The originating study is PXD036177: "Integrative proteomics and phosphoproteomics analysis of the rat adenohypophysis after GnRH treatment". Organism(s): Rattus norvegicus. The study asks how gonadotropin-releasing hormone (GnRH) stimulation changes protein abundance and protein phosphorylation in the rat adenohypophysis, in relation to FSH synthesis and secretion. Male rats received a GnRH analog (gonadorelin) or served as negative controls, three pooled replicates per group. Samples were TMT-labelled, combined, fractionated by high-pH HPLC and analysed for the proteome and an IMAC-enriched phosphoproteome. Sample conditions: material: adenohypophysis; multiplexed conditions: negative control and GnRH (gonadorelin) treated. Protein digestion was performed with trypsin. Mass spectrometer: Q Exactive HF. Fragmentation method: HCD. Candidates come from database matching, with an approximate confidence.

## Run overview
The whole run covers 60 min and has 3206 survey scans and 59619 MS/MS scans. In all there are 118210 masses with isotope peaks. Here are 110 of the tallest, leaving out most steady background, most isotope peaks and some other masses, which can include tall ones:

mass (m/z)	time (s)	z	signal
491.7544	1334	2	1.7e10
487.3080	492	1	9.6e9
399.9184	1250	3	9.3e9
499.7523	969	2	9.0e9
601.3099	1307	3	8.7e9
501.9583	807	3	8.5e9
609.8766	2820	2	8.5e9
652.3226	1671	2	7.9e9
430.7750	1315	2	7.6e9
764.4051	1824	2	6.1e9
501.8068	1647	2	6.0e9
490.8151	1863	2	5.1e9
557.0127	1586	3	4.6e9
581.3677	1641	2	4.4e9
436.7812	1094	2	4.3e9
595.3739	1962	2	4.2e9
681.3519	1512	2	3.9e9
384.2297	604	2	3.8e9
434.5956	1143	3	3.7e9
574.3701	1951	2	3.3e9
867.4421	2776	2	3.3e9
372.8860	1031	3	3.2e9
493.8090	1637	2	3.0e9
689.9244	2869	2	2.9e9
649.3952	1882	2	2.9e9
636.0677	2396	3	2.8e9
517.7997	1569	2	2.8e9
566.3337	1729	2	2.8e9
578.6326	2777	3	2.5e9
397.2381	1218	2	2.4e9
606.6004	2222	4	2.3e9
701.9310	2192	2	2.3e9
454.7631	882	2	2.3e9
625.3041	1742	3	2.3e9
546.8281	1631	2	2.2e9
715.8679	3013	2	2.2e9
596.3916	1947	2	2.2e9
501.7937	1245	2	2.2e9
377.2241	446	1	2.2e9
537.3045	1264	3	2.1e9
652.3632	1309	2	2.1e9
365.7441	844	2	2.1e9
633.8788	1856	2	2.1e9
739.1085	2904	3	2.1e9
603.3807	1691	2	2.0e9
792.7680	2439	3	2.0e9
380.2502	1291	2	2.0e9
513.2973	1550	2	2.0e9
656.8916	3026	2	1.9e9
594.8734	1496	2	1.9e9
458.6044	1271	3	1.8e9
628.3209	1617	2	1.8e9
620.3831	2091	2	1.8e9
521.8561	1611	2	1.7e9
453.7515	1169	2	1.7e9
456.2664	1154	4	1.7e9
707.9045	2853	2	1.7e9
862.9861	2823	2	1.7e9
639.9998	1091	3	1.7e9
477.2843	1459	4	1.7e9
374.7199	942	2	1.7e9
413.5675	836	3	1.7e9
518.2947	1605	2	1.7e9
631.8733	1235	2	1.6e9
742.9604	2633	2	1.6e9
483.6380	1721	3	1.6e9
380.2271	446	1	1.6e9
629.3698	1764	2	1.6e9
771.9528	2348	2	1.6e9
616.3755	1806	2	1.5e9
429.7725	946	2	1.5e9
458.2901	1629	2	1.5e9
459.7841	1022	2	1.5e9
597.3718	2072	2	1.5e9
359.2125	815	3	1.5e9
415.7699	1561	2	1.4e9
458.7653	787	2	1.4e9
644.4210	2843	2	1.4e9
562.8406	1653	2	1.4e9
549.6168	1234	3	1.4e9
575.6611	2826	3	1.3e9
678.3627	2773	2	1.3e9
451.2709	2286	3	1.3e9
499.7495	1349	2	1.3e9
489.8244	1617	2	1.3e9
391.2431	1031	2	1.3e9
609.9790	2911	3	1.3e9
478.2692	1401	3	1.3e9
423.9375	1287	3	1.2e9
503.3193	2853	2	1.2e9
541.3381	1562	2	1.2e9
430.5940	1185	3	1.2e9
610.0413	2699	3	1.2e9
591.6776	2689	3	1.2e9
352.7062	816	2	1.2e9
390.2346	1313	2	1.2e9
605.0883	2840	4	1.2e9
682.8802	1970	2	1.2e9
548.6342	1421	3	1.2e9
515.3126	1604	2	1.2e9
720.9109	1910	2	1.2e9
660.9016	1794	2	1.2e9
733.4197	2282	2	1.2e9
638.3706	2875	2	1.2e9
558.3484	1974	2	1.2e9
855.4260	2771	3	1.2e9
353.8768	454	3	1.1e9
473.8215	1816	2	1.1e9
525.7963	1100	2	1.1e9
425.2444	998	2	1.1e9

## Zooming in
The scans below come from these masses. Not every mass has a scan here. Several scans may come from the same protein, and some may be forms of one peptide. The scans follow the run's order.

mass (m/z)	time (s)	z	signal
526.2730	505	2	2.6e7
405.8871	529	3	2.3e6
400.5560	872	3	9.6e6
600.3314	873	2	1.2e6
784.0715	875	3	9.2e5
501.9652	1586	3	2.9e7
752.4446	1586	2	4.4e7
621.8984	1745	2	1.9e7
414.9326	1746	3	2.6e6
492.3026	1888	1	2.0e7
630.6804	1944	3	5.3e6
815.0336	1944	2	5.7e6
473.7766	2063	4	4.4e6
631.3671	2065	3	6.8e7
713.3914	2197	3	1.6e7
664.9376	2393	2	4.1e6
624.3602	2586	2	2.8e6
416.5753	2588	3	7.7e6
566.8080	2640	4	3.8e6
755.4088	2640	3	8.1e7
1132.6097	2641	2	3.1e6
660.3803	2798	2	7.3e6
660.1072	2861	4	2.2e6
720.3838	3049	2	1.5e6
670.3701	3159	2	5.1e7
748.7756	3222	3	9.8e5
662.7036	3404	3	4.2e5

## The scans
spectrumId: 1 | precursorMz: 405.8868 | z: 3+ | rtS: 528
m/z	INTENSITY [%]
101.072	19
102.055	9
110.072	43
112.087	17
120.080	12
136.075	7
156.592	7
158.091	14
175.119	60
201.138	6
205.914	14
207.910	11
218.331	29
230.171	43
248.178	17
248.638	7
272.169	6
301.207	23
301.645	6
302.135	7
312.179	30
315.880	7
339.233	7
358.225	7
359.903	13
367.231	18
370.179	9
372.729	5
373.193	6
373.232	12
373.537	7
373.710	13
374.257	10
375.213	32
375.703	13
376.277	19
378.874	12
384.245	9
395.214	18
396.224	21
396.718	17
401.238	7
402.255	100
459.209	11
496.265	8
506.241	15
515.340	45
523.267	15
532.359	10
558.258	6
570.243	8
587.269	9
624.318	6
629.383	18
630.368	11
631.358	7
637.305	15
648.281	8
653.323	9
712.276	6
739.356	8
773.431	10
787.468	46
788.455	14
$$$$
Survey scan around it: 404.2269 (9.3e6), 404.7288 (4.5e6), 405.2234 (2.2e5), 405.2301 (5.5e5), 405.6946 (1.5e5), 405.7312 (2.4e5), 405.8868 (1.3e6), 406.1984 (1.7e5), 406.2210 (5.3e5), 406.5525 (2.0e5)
Fragment matches:
y1+ +R	175.119
y2+ +H	312.179
y2++	156.592
y3+ +M[+15.9949]	459.209
y4+ +Q	587.269
b1+ +[+229.1629]-A	301.207
b2+ +T	402.255
b3+ +L	515.340
b4+ +N	629.383
y1-NH3+	158.091
y3-CH4SO+	395.214
y4-NH3+	570.243
b2-H2O+	384.245
a2+	374.257
imm Q	101.072
imm H	110.072
imm R-NH3	112.087
cleaved tag	230.171
Leading candidate: [+229.1629]-ATLNQM[+15.9949]HR (99%)
From: Small ribosomal subunit protein uS12m (Mrps12, A0ABK0M531)

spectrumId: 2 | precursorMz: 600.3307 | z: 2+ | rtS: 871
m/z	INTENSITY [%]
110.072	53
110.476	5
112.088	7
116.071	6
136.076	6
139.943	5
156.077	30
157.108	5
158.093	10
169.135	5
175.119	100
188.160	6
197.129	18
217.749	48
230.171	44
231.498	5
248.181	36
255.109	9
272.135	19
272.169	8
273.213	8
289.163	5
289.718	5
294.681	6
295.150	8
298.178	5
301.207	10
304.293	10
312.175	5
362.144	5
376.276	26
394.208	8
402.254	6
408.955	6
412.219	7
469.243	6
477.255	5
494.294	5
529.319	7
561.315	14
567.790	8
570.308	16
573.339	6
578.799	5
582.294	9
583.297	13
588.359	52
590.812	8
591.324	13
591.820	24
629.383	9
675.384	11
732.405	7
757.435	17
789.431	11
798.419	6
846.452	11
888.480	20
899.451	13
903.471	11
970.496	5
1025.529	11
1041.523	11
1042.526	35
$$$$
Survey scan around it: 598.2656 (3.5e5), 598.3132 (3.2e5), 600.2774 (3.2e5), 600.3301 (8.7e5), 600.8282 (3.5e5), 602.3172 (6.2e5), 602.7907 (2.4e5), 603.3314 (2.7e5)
Relative to scan 1, the neutral mass is about 15.99 Da lighter. Recurring here: that scan's b1+, b2+, b4+, y1+ and y2+.
Fragment matches:
y1+ +R	175.119
y2+ +H	312.175
y7+	899.451
b1+ +[+229.1629]-A	301.207
b2+ +T	402.254
b4+ +LN	629.383
b5+ +Q	757.435
b6+ +M	888.480
b7+ +H	1025.529
y1-H2O+	157.108
y1-NH3+	158.093
y2-NH3+	295.150
a1+	273.213
precursor-H2O++	591.324
precursor-NH3++	591.820
imm H	110.072
imm R-NH3	112.088
cleaved tag	230.171
Leading candidate: [+229.1629]-ATLNQMHR (98%)
From: Small ribosomal subunit protein uS12m (Mrps12, A0ABK0M531)

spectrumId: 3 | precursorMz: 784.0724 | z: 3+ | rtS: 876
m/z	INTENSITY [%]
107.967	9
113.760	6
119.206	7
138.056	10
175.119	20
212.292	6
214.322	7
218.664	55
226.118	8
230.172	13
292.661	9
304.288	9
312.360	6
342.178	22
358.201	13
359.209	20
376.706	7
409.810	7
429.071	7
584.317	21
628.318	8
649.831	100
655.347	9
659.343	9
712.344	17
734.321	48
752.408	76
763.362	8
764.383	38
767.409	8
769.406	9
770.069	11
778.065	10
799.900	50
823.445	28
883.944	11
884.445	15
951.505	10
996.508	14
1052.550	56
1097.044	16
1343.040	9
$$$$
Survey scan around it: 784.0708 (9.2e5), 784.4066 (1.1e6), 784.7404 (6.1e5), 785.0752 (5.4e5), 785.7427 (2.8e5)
Fragment matches:
y1+ +R	175.119
y5+	584.317
y5++	292.661
y6+ +A	655.347
y7+ +P	752.408
y7++	376.706
y8+ +A	823.445
y9+ +Q	951.505
y10+ +T	1052.550
b1+ +[+229.1629]-E	359.209
b4++ +AER	358.201
b11++	649.831
b13++ +TQ	764.383
b14++ +A	799.900
b16++ +PA	883.944
b18++ +PQ	996.508
y3-NH3+	342.178
precursor-H2O+++	778.065
internal PQ	226.118
cleaved tag	230.172
b16++ isotope	884.445
Leading candidate: [+229.1629]-EAERPAAGTADTQAPAPQPSR (99%)
From: Protein CUSTOS (Custos, Q5I034)

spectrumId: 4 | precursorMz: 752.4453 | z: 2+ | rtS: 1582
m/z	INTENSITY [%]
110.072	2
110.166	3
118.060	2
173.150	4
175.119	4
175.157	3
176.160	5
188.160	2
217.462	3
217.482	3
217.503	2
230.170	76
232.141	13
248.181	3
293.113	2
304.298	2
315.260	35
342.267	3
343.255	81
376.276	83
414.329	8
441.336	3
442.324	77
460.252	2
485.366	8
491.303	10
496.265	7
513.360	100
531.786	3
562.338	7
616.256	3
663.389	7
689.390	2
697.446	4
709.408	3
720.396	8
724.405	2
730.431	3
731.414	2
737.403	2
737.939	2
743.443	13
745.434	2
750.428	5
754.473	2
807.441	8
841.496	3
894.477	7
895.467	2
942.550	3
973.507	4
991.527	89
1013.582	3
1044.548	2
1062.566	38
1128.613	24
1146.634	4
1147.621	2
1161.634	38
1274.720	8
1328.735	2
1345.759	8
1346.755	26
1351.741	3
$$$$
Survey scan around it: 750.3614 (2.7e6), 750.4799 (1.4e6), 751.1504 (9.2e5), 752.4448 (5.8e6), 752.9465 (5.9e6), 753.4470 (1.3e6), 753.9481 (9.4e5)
Fragment matches:
y1+ +K[+229.1629]	376.276
y2+ +D	491.303
y3+ +A	562.338
y4+ +T	663.389
y6+ +GS	807.441
y7+ +S	894.477
y8+ +P	991.527
y8++	496.265
y9+ +A	1062.566
y9++	531.786
y10+ +V	1161.634
b1+ +[+229.1629]-I	343.255
b2+ +V	442.324
b3+ +A	513.360
b5+ +PS	697.446
b6+ +G	754.473
b7+ +S	841.496
b8+ +T	942.550
b9+ +A	1013.582
b10+ +D	1128.613
y9-H2O+	1044.548
a1+	315.260
a2+	414.329
a3+	485.366
precursor-H2O++	743.443
cleaved tag	230.170
Leading candidate: [+229.1629]-IVAPSGSTADK[+229.1629] (99%)
From: Bifunctional purine biosynthesis protein ATIC (Atic, O35567)

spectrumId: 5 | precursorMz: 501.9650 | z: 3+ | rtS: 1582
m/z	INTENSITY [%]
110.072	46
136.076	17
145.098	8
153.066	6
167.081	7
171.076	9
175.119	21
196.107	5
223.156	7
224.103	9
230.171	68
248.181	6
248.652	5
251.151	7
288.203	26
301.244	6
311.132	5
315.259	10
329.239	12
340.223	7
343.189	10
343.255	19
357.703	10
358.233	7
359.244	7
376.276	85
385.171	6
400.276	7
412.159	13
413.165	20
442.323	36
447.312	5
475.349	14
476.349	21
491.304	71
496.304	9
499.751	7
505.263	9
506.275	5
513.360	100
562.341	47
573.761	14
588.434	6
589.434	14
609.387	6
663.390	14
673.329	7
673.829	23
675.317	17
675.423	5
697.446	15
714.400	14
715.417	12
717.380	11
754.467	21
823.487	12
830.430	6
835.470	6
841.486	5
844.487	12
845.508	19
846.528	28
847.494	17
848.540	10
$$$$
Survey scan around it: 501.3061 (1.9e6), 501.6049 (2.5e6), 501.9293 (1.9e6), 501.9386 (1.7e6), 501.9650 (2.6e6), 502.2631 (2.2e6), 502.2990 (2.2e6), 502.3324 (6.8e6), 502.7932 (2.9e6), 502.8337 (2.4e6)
The same neutral mass as scan 4, at another charge and at about the same time. The peaks in common include scan 4's b2+, b3+, b5+, b6+, y1+, y2+, y3+ and y4+.
Fragment matches:
y1+ +K[+229.1629]	376.276
y2+ +D	491.304
y3+ +A	562.341
y4+ +T	663.390
b1+ +[+229.1629]-I	343.255
b2+ +V	442.323
b3+ +A	513.360
b5+ +PS	697.446
b6+ +G	754.467
b7-H2O+	823.487
a1+	315.259
cleaved tag	230.171
Leading candidate: [+229.1629]-IVAPSGSTADK[+229.1629] (99%)
From: Bifunctional purine biosynthesis protein ATIC (Atic, O35567)

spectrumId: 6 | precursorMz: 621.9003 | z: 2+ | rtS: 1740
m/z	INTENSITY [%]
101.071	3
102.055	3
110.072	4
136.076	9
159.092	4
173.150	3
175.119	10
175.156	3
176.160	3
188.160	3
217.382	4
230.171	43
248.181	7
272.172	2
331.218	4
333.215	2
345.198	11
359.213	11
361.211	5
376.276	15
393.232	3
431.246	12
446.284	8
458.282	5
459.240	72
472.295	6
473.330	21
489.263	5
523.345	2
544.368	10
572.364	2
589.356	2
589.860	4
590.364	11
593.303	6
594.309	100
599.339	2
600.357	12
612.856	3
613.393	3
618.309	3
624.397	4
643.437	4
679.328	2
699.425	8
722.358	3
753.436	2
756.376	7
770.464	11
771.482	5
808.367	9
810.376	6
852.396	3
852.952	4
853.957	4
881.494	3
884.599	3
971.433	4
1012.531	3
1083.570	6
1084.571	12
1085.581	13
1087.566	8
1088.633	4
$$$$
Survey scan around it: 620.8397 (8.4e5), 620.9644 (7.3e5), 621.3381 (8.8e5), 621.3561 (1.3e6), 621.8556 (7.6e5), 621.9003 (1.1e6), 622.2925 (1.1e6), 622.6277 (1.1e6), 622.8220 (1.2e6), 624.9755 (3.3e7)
Fragment matches:
y1+ +K[+229.1629]	376.276
y2+ +P	473.330
y3+ +A	544.368
y4+ +V	643.437
b1+ +[+229.1629]-E	359.213
b2+ +L	472.295
b3+ +Q	600.357
b4+ +V	699.425
b5+ +A	770.464
b5-NH3+	753.436
a1+	331.218
a3+	572.364
imm Q	101.071
imm E	102.055
cleaved tag	230.171
Leading candidate: [+229.1629]-ELQVAPK[+229.1629] (90%)
From: Synaptotagmin-5 (Syt5, P47861)

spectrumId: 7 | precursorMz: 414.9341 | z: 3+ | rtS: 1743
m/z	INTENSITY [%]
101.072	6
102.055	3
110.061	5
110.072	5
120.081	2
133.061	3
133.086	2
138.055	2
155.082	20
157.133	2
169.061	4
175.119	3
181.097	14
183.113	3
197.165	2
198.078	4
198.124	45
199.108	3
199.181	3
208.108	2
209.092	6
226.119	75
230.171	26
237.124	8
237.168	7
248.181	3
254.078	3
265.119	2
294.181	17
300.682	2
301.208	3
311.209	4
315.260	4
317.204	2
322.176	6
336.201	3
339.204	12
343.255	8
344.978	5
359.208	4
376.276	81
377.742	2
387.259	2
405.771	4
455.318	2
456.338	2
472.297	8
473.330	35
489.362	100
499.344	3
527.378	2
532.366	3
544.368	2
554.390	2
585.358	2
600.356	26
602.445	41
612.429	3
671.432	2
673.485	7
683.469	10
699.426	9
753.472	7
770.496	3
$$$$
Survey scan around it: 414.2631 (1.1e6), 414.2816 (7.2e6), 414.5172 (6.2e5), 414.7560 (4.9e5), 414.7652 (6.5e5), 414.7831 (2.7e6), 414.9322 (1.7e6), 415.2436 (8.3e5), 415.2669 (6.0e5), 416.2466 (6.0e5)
Same neutral mass as scan 6, in a different charge state and at about the same time. The peaks in common include scan 6's b2+, b3+, b4+, y1+, y2+ and y3+.
Fragment matches:
y1+ +K[+229.1629]	376.276
y2+ +P	473.330
y2++	237.168
y3+ +A	544.368
b2+ +[+229.1629]-EL	472.297
b3+ +Q	600.356
b4+ +V	699.426
y2-H2O+	455.318
y5-NH3++	377.742
a4+	671.432
imm Q	101.072
imm E	102.055
cleaved tag	230.171
Leading candidate: [+229.1629]-ELQVAPK[+229.1629] (98%)
From: Synaptotagmin-5 (Syt5, P47861)

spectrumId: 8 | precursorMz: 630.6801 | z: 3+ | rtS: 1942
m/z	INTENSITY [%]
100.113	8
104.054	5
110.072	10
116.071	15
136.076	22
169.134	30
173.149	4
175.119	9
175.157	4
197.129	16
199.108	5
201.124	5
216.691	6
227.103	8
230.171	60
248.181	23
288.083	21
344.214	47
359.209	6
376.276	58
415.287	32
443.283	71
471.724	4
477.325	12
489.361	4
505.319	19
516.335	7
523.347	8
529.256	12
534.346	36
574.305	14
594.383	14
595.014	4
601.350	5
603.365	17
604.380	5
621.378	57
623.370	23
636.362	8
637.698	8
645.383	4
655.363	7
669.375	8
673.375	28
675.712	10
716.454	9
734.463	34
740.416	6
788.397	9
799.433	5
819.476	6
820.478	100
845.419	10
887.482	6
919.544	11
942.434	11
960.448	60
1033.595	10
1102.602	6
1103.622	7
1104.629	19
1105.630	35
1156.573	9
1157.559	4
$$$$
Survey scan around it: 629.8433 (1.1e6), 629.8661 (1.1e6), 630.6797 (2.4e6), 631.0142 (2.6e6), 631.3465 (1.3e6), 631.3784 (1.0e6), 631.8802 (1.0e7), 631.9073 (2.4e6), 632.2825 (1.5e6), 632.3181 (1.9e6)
Fragment matches:
y1+ +K[+229.1629]	376.276
y2+ +T	477.325
y3+ +G	534.346
y4+ +S	621.378
y5+ +L	734.463
b1+ +[+229.1629]-E	359.209
b4+ +AGS	574.305
b5+ +V	673.375
b6+ +N[+0.9840]	788.397
b7+ +G	845.419
b8+ +D	960.448
b10+ +PV	1156.573
y3-H2O+	516.335
y4-H2O+	603.365
y5-H2O+	716.454
b5-H2O+	655.363
b8-H2O+	942.434
internal N[+0.9840]GD	288.083
cleaved tag	230.171
Leading candidate: [+229.1629]-EAGSVN[+0.9840]GDPVLSGTK[+229.1629] (98%)
From: Protein CUSTOS (Custos, Q5I034)

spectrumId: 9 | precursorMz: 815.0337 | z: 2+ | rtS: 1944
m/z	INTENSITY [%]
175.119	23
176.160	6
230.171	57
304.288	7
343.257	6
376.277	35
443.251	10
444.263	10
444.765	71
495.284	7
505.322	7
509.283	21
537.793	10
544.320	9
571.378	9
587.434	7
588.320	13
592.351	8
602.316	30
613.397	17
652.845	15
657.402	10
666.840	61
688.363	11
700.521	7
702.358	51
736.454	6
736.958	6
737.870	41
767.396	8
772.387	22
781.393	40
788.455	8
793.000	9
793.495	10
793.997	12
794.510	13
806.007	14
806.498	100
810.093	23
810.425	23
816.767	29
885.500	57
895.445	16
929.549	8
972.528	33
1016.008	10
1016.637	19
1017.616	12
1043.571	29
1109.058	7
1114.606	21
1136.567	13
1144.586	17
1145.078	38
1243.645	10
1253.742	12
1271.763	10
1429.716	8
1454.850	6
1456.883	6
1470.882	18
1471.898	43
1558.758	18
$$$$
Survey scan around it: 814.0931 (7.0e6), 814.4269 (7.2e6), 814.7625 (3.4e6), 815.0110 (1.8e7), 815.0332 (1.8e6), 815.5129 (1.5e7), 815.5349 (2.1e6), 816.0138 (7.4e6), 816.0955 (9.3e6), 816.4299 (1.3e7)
Fragment matches: no ion series assigned
Leading candidate: unidentified

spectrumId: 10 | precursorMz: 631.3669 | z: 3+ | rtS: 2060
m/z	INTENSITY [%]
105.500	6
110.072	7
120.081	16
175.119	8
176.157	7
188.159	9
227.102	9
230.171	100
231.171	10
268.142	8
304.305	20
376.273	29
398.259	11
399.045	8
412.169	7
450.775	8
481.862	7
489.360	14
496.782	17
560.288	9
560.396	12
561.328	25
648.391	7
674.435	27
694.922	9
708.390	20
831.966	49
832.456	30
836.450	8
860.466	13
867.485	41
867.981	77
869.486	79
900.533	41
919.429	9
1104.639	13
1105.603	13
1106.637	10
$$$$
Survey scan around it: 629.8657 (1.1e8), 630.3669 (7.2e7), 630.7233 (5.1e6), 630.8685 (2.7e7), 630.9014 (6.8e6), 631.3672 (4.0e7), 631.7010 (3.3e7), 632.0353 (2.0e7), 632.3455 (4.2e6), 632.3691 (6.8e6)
Fragment matches:
y1+ +K[+229.1629]	376.273
y2+ +L	489.360
y3+ +A	560.396
y4+ +N	674.435
y6+ +PE	900.533
y6++	450.775
b2+ +[+229.1629]-PA	398.259
b3+ +Y	561.328
b4+ +F	708.390
b5+ +Q	836.450
b6++ +R	496.782
imm F	120.081
cleaved tag	230.171
Leading candidate: [+229.1629]-PAYFQRPENALK[+229.1629] (99%)
From: Eukaryotic translation initiation factor 3 subunit A (Eif3a, Q1JU68)

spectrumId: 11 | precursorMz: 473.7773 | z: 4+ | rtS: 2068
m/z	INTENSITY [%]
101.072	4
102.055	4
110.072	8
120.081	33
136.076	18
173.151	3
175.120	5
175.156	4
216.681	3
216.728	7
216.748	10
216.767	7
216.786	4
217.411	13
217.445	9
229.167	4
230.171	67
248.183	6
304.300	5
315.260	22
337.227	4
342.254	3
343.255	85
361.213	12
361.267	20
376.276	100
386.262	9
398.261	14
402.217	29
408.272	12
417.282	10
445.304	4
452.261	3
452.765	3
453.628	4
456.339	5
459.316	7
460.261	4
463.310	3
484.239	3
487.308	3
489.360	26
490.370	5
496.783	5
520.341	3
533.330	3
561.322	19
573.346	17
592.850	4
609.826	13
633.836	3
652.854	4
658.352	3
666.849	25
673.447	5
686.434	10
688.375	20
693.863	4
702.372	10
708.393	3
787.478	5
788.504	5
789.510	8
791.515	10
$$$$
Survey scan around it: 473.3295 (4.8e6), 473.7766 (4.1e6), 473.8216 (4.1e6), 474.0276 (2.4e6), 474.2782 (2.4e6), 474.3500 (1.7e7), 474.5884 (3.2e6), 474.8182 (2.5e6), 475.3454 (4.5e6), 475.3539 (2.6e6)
Same neutral mass as scan 10, at another charge and at about the same time. Shared peaks include scan 10's b2+, b3+, b4+, b6++, y1+ and y2+.
Fragment matches:
y1+ +K[+229.1629]	376.276
y2+ +L	489.360
y8++	592.850
b2+ +[+229.1629]-PA	398.261
b3+ +Y	561.322
b4+ +F	708.393
b6++ +QR	496.783
b8++ +PE	609.826
b9++ +N	666.849
b10++ +A	702.372
a3+	533.330
imm Q	101.072
imm E	102.055
imm F	120.081
imm Y	136.076
cleaved tag	230.171
Leading candidate: [+229.1629]-PAYFQRPENALK[+229.1629] (99%)
From: Eukaryotic translation initiation factor 3 subunit A (Eif3a, Q1JU68)

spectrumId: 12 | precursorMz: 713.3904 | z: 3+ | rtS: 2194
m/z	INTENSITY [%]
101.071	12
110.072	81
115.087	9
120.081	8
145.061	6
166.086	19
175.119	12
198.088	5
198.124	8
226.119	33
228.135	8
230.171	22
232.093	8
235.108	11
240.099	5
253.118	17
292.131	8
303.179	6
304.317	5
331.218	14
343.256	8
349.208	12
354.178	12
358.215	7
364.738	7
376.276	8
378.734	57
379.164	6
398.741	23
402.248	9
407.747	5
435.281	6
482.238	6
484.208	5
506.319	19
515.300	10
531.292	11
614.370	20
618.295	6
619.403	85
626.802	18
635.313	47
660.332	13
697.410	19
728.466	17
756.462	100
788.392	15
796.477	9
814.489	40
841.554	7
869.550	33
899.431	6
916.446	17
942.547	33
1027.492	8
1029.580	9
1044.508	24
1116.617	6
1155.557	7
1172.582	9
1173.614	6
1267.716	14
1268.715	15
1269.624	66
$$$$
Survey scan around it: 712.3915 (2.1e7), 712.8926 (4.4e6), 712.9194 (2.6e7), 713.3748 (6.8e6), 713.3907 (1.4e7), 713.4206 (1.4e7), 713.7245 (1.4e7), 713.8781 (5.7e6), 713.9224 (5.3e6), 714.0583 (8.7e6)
Fragment matches:
y1+ +R	175.119
y2+ +Q	303.179
y3+ +V	402.248
y4+ +E	531.292
y5+ +E	660.332
y6+ +Q	788.392
y7+ +Q	916.446
y8+ +Q	1044.508
y9+ +Q	1172.582
y10+ +P	1269.624
y10++	635.313
b1+ +[+229.1629]-L	343.256
b2+ +Y	506.319
b3+ +L	619.403
b4+ +H	756.462
b4++	378.734
b5+ +I	869.550
b5++	435.281
y7-NH3+	899.431
y8-NH3+	1027.492
y10-NH3++	626.802
a4+	728.466
a5+	841.554
internal PQ-CO	198.124
internal PQ	226.119
internal VQ	228.135
internal PQQ	354.178
internal PQQQ	482.238
imm Q	101.071
imm H	110.072
cleaved tag	230.171
Leading candidate: [+229.1629]-LYLHIPQQQQEEVQR (99%)
From: Death domain-containing membrane protein NRADD (Nradd, Q8K5A9)

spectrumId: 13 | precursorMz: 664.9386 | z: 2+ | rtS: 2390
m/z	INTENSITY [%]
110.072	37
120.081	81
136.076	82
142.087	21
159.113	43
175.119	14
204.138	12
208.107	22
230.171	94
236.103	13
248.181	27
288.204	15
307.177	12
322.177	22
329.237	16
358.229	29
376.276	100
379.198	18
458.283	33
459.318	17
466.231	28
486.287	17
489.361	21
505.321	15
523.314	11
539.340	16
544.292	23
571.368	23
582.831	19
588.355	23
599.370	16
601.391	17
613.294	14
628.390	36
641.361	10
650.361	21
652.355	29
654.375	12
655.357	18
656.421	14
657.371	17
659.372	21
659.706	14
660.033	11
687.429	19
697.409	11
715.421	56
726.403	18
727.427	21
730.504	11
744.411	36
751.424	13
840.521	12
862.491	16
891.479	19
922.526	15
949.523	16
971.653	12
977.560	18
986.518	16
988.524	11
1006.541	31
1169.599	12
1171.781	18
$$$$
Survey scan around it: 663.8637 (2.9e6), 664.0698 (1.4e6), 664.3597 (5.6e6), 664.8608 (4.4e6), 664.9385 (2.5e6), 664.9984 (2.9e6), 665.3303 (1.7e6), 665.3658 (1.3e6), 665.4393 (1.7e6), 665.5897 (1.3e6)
Fragment matches:
y1+ +K[+229.1629]	376.276
y2+ +L	489.361
y4+ +QL	730.504
y6+ +QL	971.653
b1+ +[+229.1629]-Q	358.229
b2+ +Q	486.287
b3+ +L	599.370
b4+ +Q	727.427
b5+ +L	840.521
precursor-NH3++	656.421
cleaved tag	230.171
Leading candidate: [+229.1629]-QQLQLLK[+229.1629] (95%)
From: Calcium dependent secretion activator 2 (Cadps2, A0A8I6GDI0)

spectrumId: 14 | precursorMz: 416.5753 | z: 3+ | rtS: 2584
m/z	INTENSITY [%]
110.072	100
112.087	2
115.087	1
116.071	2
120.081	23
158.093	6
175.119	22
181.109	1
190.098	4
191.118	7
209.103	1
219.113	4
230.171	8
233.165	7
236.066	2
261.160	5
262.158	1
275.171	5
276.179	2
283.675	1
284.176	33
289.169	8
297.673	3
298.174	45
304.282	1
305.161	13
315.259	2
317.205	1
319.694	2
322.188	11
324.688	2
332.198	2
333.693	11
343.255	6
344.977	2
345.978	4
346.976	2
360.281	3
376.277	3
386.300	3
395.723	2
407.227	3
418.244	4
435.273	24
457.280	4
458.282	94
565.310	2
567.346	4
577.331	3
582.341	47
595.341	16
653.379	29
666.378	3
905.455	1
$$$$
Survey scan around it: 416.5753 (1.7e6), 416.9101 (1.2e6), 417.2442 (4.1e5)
Fragment matches:
y1+ +R	175.119
y2+ +F	322.188
y3+ +L	435.273
y4+ +F	582.341
y5+ +A	653.379
y6++ +H	395.723
b1+ +[+229.1629]-L	343.255
b2+ +D	458.282
b3+ +H	595.341
b3++	298.174
b4+ +A	666.378
b4++	333.693
b5++ +F	407.227
y1-NH3+	158.093
y2-NH3+	305.161
y3-NH3+	418.244
y4-NH3+	565.310
b3-H2O+	577.331
b3-H2O++	289.169
b4-H2O++	324.688
a1+	315.259
a3+	567.346
internal HA-CO	181.109
internal AF-CO	191.118
internal HA	209.103
internal AF	219.113
internal FL-CO	233.165
internal FL	261.160
internal AFL	332.198
imm H	110.072
imm R-NH3	112.087
imm F	120.081
cleaved tag	230.171
Leading candidate: [+229.1629]-LDHAFLFR (99%)
From: Calcium dependent secretion activator 2 (Cadps2, A0A8I6GDI0)

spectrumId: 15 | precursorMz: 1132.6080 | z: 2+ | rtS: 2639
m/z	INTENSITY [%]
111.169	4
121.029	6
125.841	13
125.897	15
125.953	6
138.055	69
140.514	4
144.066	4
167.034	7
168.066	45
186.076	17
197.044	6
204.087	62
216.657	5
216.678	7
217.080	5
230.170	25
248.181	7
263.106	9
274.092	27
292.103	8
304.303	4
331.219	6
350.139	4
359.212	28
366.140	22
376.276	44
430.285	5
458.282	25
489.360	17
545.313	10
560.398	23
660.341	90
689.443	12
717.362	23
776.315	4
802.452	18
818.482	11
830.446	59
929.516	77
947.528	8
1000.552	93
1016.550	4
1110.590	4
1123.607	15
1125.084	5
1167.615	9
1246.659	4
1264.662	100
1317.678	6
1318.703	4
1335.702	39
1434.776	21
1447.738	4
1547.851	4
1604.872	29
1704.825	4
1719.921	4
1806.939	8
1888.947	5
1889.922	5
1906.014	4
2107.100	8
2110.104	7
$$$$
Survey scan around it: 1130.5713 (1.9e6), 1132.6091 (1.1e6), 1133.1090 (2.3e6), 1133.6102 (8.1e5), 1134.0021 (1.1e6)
Fragment matches:
y1+ +K[+229.1629]	376.276
y2+ +L	489.360
y3+ +A	560.398
y4+ +E	689.443
y5+ +E	818.482
y6+ +E	947.528
y7+ +Y	1110.590
y8+ +G	1167.615
y9+ +P	1264.662
y10+ +A	1335.702
y11+ +V	1434.776
y12+ +I	1547.851
y13+ +G	1604.872
y15+ +SD	1806.939
y16+ +V	1906.014
b1+ +[+229.1629]-E	359.212
b2+ +V	458.282
b3+ +S	545.313
b4+ +D	660.341
b5+ +G	717.362
b6+ +I	830.446
b7+ +V	929.516
b8+ +A	1000.552
b11+ +PGY	1317.678
b14+ +EEE	1704.825
b16+ +AL	1888.947
y9-H2O+	1246.659
a1+	331.219
a2+	430.285
a6+	802.452
precursor-H2O++	1123.607
cleaved tag	230.170
Leading candidate: [+229.1629]-EVSDGIVAPGYEEEALK[+229.1629] (99%)
From: Bifunctional purine biosynthesis protein ATIC (Atic, O35567)

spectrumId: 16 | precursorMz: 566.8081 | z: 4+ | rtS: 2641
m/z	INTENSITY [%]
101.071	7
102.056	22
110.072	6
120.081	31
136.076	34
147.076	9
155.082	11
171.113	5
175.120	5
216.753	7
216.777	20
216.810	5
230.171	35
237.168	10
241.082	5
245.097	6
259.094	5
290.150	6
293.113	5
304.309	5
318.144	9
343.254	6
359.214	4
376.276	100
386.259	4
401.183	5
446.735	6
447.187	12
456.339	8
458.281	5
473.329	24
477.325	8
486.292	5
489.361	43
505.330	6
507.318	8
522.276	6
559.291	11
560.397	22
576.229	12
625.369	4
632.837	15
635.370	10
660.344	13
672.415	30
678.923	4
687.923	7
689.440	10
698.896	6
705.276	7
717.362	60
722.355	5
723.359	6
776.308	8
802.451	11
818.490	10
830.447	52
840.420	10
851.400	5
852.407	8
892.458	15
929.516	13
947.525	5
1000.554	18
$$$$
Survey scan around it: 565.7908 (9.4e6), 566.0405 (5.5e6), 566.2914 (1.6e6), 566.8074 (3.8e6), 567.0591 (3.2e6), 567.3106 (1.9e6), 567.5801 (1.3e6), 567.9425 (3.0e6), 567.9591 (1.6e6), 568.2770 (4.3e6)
The same neutral mass as scan 15, at another charge and at about the same time. Shared peaks include that scan's b7+, b8+, y1+, y2+, y3+, y4+, y5+ and y6+.
Fragment matches:
y1+ +K[+229.1629]	376.276
y2+ +L	489.361
y3+ +A	560.397
y4+ +E	689.440
y5+ +E	818.490
y6+ +E	947.525
y9++ +PGY	632.837
b1+ +[+229.1629]-E	359.214
b2+ +V	458.281
b4+ +SD	660.344
b5+ +G	717.362
b6+ +I	830.447
b7+ +V	929.516
b8+ +A	1000.554
y4-NH3+	672.415
internal PG	155.082
internal GI	171.113
internal EE-H2O	241.082
internal EE	259.094
internal YE	293.113
internal PGY	318.144
internal PGYE	447.187
internal PGYEE	576.229
internal PGYEEE	705.276
imm E	102.056
imm Y	136.076
cleaved tag	230.171
Leading candidate: [+229.1629]-EVSDGIVAPGYEEEALK[+229.1629] (99%)
From: Bifunctional purine biosynthesis protein ATIC (Atic, O35567)
Looks chimeric with: [+229.1629]-AEEYEFLTPM[+15.9949]EEAPK[+229.1629] (4+), giving y2+ 473.329, b3+ 559.291, b4+ 722.355, y5+ 802.451, b5+ 851.400

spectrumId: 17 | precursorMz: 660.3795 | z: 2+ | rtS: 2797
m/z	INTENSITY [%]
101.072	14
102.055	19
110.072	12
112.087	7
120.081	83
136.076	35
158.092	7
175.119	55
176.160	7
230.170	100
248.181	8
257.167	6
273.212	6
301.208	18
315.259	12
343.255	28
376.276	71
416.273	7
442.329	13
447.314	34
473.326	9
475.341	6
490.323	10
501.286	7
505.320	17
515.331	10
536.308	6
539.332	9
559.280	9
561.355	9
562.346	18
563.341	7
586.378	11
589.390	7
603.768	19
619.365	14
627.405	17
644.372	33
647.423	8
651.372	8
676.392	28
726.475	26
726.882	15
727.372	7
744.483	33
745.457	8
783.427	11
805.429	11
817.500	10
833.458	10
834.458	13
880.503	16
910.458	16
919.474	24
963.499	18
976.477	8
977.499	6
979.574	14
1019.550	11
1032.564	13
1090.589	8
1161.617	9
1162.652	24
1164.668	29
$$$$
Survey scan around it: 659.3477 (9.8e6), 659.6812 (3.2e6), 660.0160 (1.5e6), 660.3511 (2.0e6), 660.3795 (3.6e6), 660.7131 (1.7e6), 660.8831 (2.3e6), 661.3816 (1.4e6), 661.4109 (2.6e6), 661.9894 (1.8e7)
Fragment matches:
y1+ +R	175.119
y4+ +NLL	515.331
y5+ +E	644.372
y8+ +FLD	1019.550
b1+ +[+229.1629]-A	301.208
b3+ +FL	561.355
b4+ +D	676.392
b5+ +E	805.429
b6+ +N	919.474
b7+ +L	1032.564
y1-NH3+	158.092
a1+	273.212
precursor-H2O++	651.372
imm E	102.055
imm R-NH3	112.087
imm F	120.081
cleaved tag	230.170
Leading candidate: [+229.1629]-AFLDENLLR (90%)
From: Diacylglycerol kinase (Dgkk, F1LZW2)
Looks chimeric with: [+229.1629]-FLESQEFQPSIAK[+229.1629] (3+), giving y1+ 376.276, y2+ 447.314, b2+ 490.323, b3+ 619.365, y5+ 744.483, b5+ 834.458, b6+ 963.499

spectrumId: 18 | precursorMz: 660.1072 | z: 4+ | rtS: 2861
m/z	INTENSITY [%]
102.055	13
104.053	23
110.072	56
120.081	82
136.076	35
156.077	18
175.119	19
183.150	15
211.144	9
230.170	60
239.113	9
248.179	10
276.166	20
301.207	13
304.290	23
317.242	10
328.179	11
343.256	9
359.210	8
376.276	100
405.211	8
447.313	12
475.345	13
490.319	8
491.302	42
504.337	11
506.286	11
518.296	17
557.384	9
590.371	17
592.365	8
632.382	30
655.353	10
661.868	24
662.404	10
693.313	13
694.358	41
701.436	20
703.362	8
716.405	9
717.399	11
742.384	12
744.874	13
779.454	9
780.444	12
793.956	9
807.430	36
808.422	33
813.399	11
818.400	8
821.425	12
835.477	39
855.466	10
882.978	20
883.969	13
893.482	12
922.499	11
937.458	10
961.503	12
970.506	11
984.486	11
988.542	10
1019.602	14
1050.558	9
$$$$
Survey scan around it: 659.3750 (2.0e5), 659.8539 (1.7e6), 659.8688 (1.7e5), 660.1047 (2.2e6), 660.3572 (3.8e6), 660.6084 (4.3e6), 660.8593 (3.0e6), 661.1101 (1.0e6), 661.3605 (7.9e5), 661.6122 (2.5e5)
Fragment matches: no ion series assigned
Leading candidate: unknown

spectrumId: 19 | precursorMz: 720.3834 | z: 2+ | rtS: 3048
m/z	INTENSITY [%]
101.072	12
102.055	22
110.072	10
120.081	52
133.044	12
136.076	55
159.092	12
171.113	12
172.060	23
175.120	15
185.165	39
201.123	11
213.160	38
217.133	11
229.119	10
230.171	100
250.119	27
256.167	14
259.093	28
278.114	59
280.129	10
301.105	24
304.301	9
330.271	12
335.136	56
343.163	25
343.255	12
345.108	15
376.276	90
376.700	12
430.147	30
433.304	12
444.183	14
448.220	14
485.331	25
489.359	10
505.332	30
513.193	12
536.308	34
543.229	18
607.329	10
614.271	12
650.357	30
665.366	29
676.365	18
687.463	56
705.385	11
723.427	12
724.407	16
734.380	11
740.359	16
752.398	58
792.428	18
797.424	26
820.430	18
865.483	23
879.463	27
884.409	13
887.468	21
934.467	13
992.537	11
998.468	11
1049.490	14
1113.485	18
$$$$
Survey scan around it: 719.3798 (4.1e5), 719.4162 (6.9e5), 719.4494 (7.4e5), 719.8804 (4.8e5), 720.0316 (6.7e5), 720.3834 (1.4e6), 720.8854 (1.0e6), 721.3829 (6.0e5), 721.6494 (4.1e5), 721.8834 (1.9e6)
Fragment matches: no ion series assigned
Leading candidate: not identified

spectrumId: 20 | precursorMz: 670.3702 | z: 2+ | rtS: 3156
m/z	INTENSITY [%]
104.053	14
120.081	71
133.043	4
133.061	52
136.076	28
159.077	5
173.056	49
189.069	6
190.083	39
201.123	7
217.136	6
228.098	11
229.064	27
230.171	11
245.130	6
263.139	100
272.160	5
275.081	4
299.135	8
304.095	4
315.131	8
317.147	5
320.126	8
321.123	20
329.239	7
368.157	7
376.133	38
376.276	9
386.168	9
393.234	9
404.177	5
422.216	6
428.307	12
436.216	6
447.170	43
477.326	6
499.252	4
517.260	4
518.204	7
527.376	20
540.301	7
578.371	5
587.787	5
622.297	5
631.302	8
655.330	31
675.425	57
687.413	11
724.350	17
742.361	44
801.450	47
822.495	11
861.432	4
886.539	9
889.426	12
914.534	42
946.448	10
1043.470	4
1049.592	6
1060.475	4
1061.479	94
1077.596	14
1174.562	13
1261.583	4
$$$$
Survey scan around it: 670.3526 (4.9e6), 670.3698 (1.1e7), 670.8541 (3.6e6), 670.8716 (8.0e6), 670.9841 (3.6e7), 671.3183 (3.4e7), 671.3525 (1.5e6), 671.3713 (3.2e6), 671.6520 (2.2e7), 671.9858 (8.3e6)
Fragment matches:
y2+ +PF	263.139
b1+ +[+229.1629]-V	329.239
b2+ +V	428.307
b3+ +V	527.376
b4+ +C[+57.0215]	687.413
b5+ +N	801.450
b6+ +L	914.534
b7+ +Y	1077.596
y2-H2O+	245.130
a6+	886.539
imm F	120.081
imm C(cam)	133.043
imm Y	136.076
cleaved tag	230.171
Leading candidate: [+229.1629]-VVVC[+57.0215]NLYPF (99%)
From: Bifunctional purine biosynthesis protein ATIC (Atic, O35567)

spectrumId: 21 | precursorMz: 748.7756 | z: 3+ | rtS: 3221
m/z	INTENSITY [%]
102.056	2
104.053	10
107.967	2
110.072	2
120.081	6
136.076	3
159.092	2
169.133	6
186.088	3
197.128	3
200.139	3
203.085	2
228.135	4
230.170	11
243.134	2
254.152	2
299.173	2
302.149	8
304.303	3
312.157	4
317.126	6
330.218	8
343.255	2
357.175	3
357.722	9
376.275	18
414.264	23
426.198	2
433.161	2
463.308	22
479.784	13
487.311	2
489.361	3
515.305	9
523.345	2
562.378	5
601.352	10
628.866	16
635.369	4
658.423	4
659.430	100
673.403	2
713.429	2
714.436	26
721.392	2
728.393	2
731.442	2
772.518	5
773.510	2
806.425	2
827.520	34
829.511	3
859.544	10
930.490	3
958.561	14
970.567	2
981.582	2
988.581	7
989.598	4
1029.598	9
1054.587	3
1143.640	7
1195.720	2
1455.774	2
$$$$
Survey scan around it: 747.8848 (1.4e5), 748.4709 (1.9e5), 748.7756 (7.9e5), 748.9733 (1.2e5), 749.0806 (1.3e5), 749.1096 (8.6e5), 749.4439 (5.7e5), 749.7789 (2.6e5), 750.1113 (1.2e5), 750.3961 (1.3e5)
Fragment matches:
y1+ +K[+229.1629]	376.275
y2+ +S	463.308
y3+ +V	562.378
y4+ +P	659.430
y4++	330.218
y5+ +L	772.518
y6+ +S	859.544
y7+ +E	988.581
b3+ +[+229.1629]-ASV	487.311
b4+ +N	601.352
b5+ +L	714.436
b6+ +L	827.520
b7+ +M	958.561
b8+ +A	1029.598
b9+ +N	1143.640
y10-NH3++	635.369
b12-NH3+	1455.774
internal PV-CO	169.133
internal AN	186.088
internal PV	197.128
internal NL-CO	200.139
internal MA	203.085
internal NL	228.135
internal LE	243.134
internal ANL	299.173
internal MAN	317.126
internal NLE	357.175
imm E	102.056
imm M	104.053
cleaved tag	230.170
Leading candidate: [+229.1629]-ASVNLLMANLESLPVSK[+229.1629] (99%)
From: Calcium dependent secretion activator 2 (Cadps2, A0A8I6GDI0)

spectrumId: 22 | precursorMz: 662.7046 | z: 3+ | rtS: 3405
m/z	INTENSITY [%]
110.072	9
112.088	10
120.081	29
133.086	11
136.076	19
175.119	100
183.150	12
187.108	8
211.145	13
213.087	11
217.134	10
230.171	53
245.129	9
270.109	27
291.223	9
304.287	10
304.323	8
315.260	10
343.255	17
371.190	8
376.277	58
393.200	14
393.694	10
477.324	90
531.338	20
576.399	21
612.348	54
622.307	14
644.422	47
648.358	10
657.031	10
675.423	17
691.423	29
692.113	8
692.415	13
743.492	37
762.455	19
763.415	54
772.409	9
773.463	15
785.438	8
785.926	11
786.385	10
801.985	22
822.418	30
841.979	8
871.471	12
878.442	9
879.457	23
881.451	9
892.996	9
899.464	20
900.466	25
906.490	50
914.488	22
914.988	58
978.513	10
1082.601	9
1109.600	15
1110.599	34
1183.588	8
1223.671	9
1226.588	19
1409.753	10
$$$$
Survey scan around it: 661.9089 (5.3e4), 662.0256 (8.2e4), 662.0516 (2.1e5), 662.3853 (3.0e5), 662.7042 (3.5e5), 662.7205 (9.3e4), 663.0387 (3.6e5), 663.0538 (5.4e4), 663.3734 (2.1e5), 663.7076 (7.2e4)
Fragment matches:
y1+ +R	175.119
y6+	763.415
y10++	622.307
y14++	822.418
b1+ +[+229.1629]-L	343.255
b3+ +TS	531.338
b4+ +L	644.422
b5+ +V	743.492
b9+	1223.671
y10-NH3+	1226.588
a1+	315.260
precursor-NH3+++	657.031
imm R-NH3	112.088
imm F	120.081
cleaved tag	230.171
Leading candidate: [+229.1629]-LTSLVPFVDAFQLER plus a sodium ion in place of a proton (+21.982 Da), site not determined (40%)
From: Eukaryotic translation initiation factor 3 subunit A (Eif3a, Q1JU68), if the peptide is right

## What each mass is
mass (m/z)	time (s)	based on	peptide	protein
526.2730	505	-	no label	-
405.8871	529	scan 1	[+229.1629]-ATLNQM[+15.9949]HR	Mrps12
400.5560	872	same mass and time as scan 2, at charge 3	[+229.1629]-ATLNQMHR	Mrps12
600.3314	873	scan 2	[+229.1629]-ATLNQMHR	Mrps12
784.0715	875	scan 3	[+229.1629]-EAERPAAGTADTQAPAPQPSR	Custos
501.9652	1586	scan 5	[+229.1629]-IVAPSGSTADK[+229.1629]	Atic
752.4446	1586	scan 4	[+229.1629]-IVAPSGSTADK[+229.1629]	Atic
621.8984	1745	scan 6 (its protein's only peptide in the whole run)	[+229.1629]-ELQVAPK[+229.1629]	Syt5 (rests on one peptide)
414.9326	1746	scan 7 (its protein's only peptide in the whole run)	[+229.1629]-ELQVAPK[+229.1629]	Syt5 (rests on one peptide)
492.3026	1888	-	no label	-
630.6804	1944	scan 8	[+229.1629]-EAGSVN[+0.9840]GDPVLSGTK[+229.1629]	Custos
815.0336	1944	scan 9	no label	-
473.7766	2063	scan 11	[+229.1629]-PAYFQRPENALK[+229.1629]	Eif3a
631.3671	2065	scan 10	[+229.1629]-PAYFQRPENALK[+229.1629]	Eif3a
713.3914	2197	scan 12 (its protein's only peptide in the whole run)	[+229.1629]-LYLHIPQQQQEEVQR	Nradd (rests on one peptide)
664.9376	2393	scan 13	[+229.1629]-QQLQLLK[+229.1629]	Cadps2
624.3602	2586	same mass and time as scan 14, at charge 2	[+229.1629]-LDHAFLFR	Cadps2
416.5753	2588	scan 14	[+229.1629]-LDHAFLFR	Cadps2
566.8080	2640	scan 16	[+229.1629]-EVSDGIVAPGYEEEALK[+229.1629]	Atic
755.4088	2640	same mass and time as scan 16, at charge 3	[+229.1629]-EVSDGIVAPGYEEEALK[+229.1629]	Atic
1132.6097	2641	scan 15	[+229.1629]-EVSDGIVAPGYEEEALK[+229.1629]	Atic
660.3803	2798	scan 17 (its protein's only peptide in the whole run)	[+229.1629]-AFLDENLLR	Dgkk (rests on one peptide)
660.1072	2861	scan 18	no label	-
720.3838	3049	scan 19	no label	-
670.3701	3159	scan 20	[+229.1629]-VVVC[+57.0215]NLYPF	Atic
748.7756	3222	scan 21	[+229.1629]-ASVNLLMANLESLPVSK[+229.1629]	Cadps2
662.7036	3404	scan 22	[+229.1629]-LTSLVPFVDAFQLER + a sodium ion in place of a proton (+21.982 Da) (site open) (only a guess)	Eif3a, if the peptide is right

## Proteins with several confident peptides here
- Scans 3 and 8: 2 peptides of Protein CUSTOS (Custos, Q5I034). These scans cover residues 43-63 and 235-249 of its 277 residues.
- Scans 4, 5, 15, 16 and 20: 3 peptides of Bifunctional purine biosynthesis protein ATIC (Atic, O35567). These scans cover residues 98-106, 336-352 and 559-569 of its 592 residues.
- Scans 13, 14 and 21: 3 peptides of Calcium dependent secretion activator 2 (Cadps2, A0A8I6GDI0). These scans cover residues 120-126, 314-330 and 645-652 of its 1307 residues.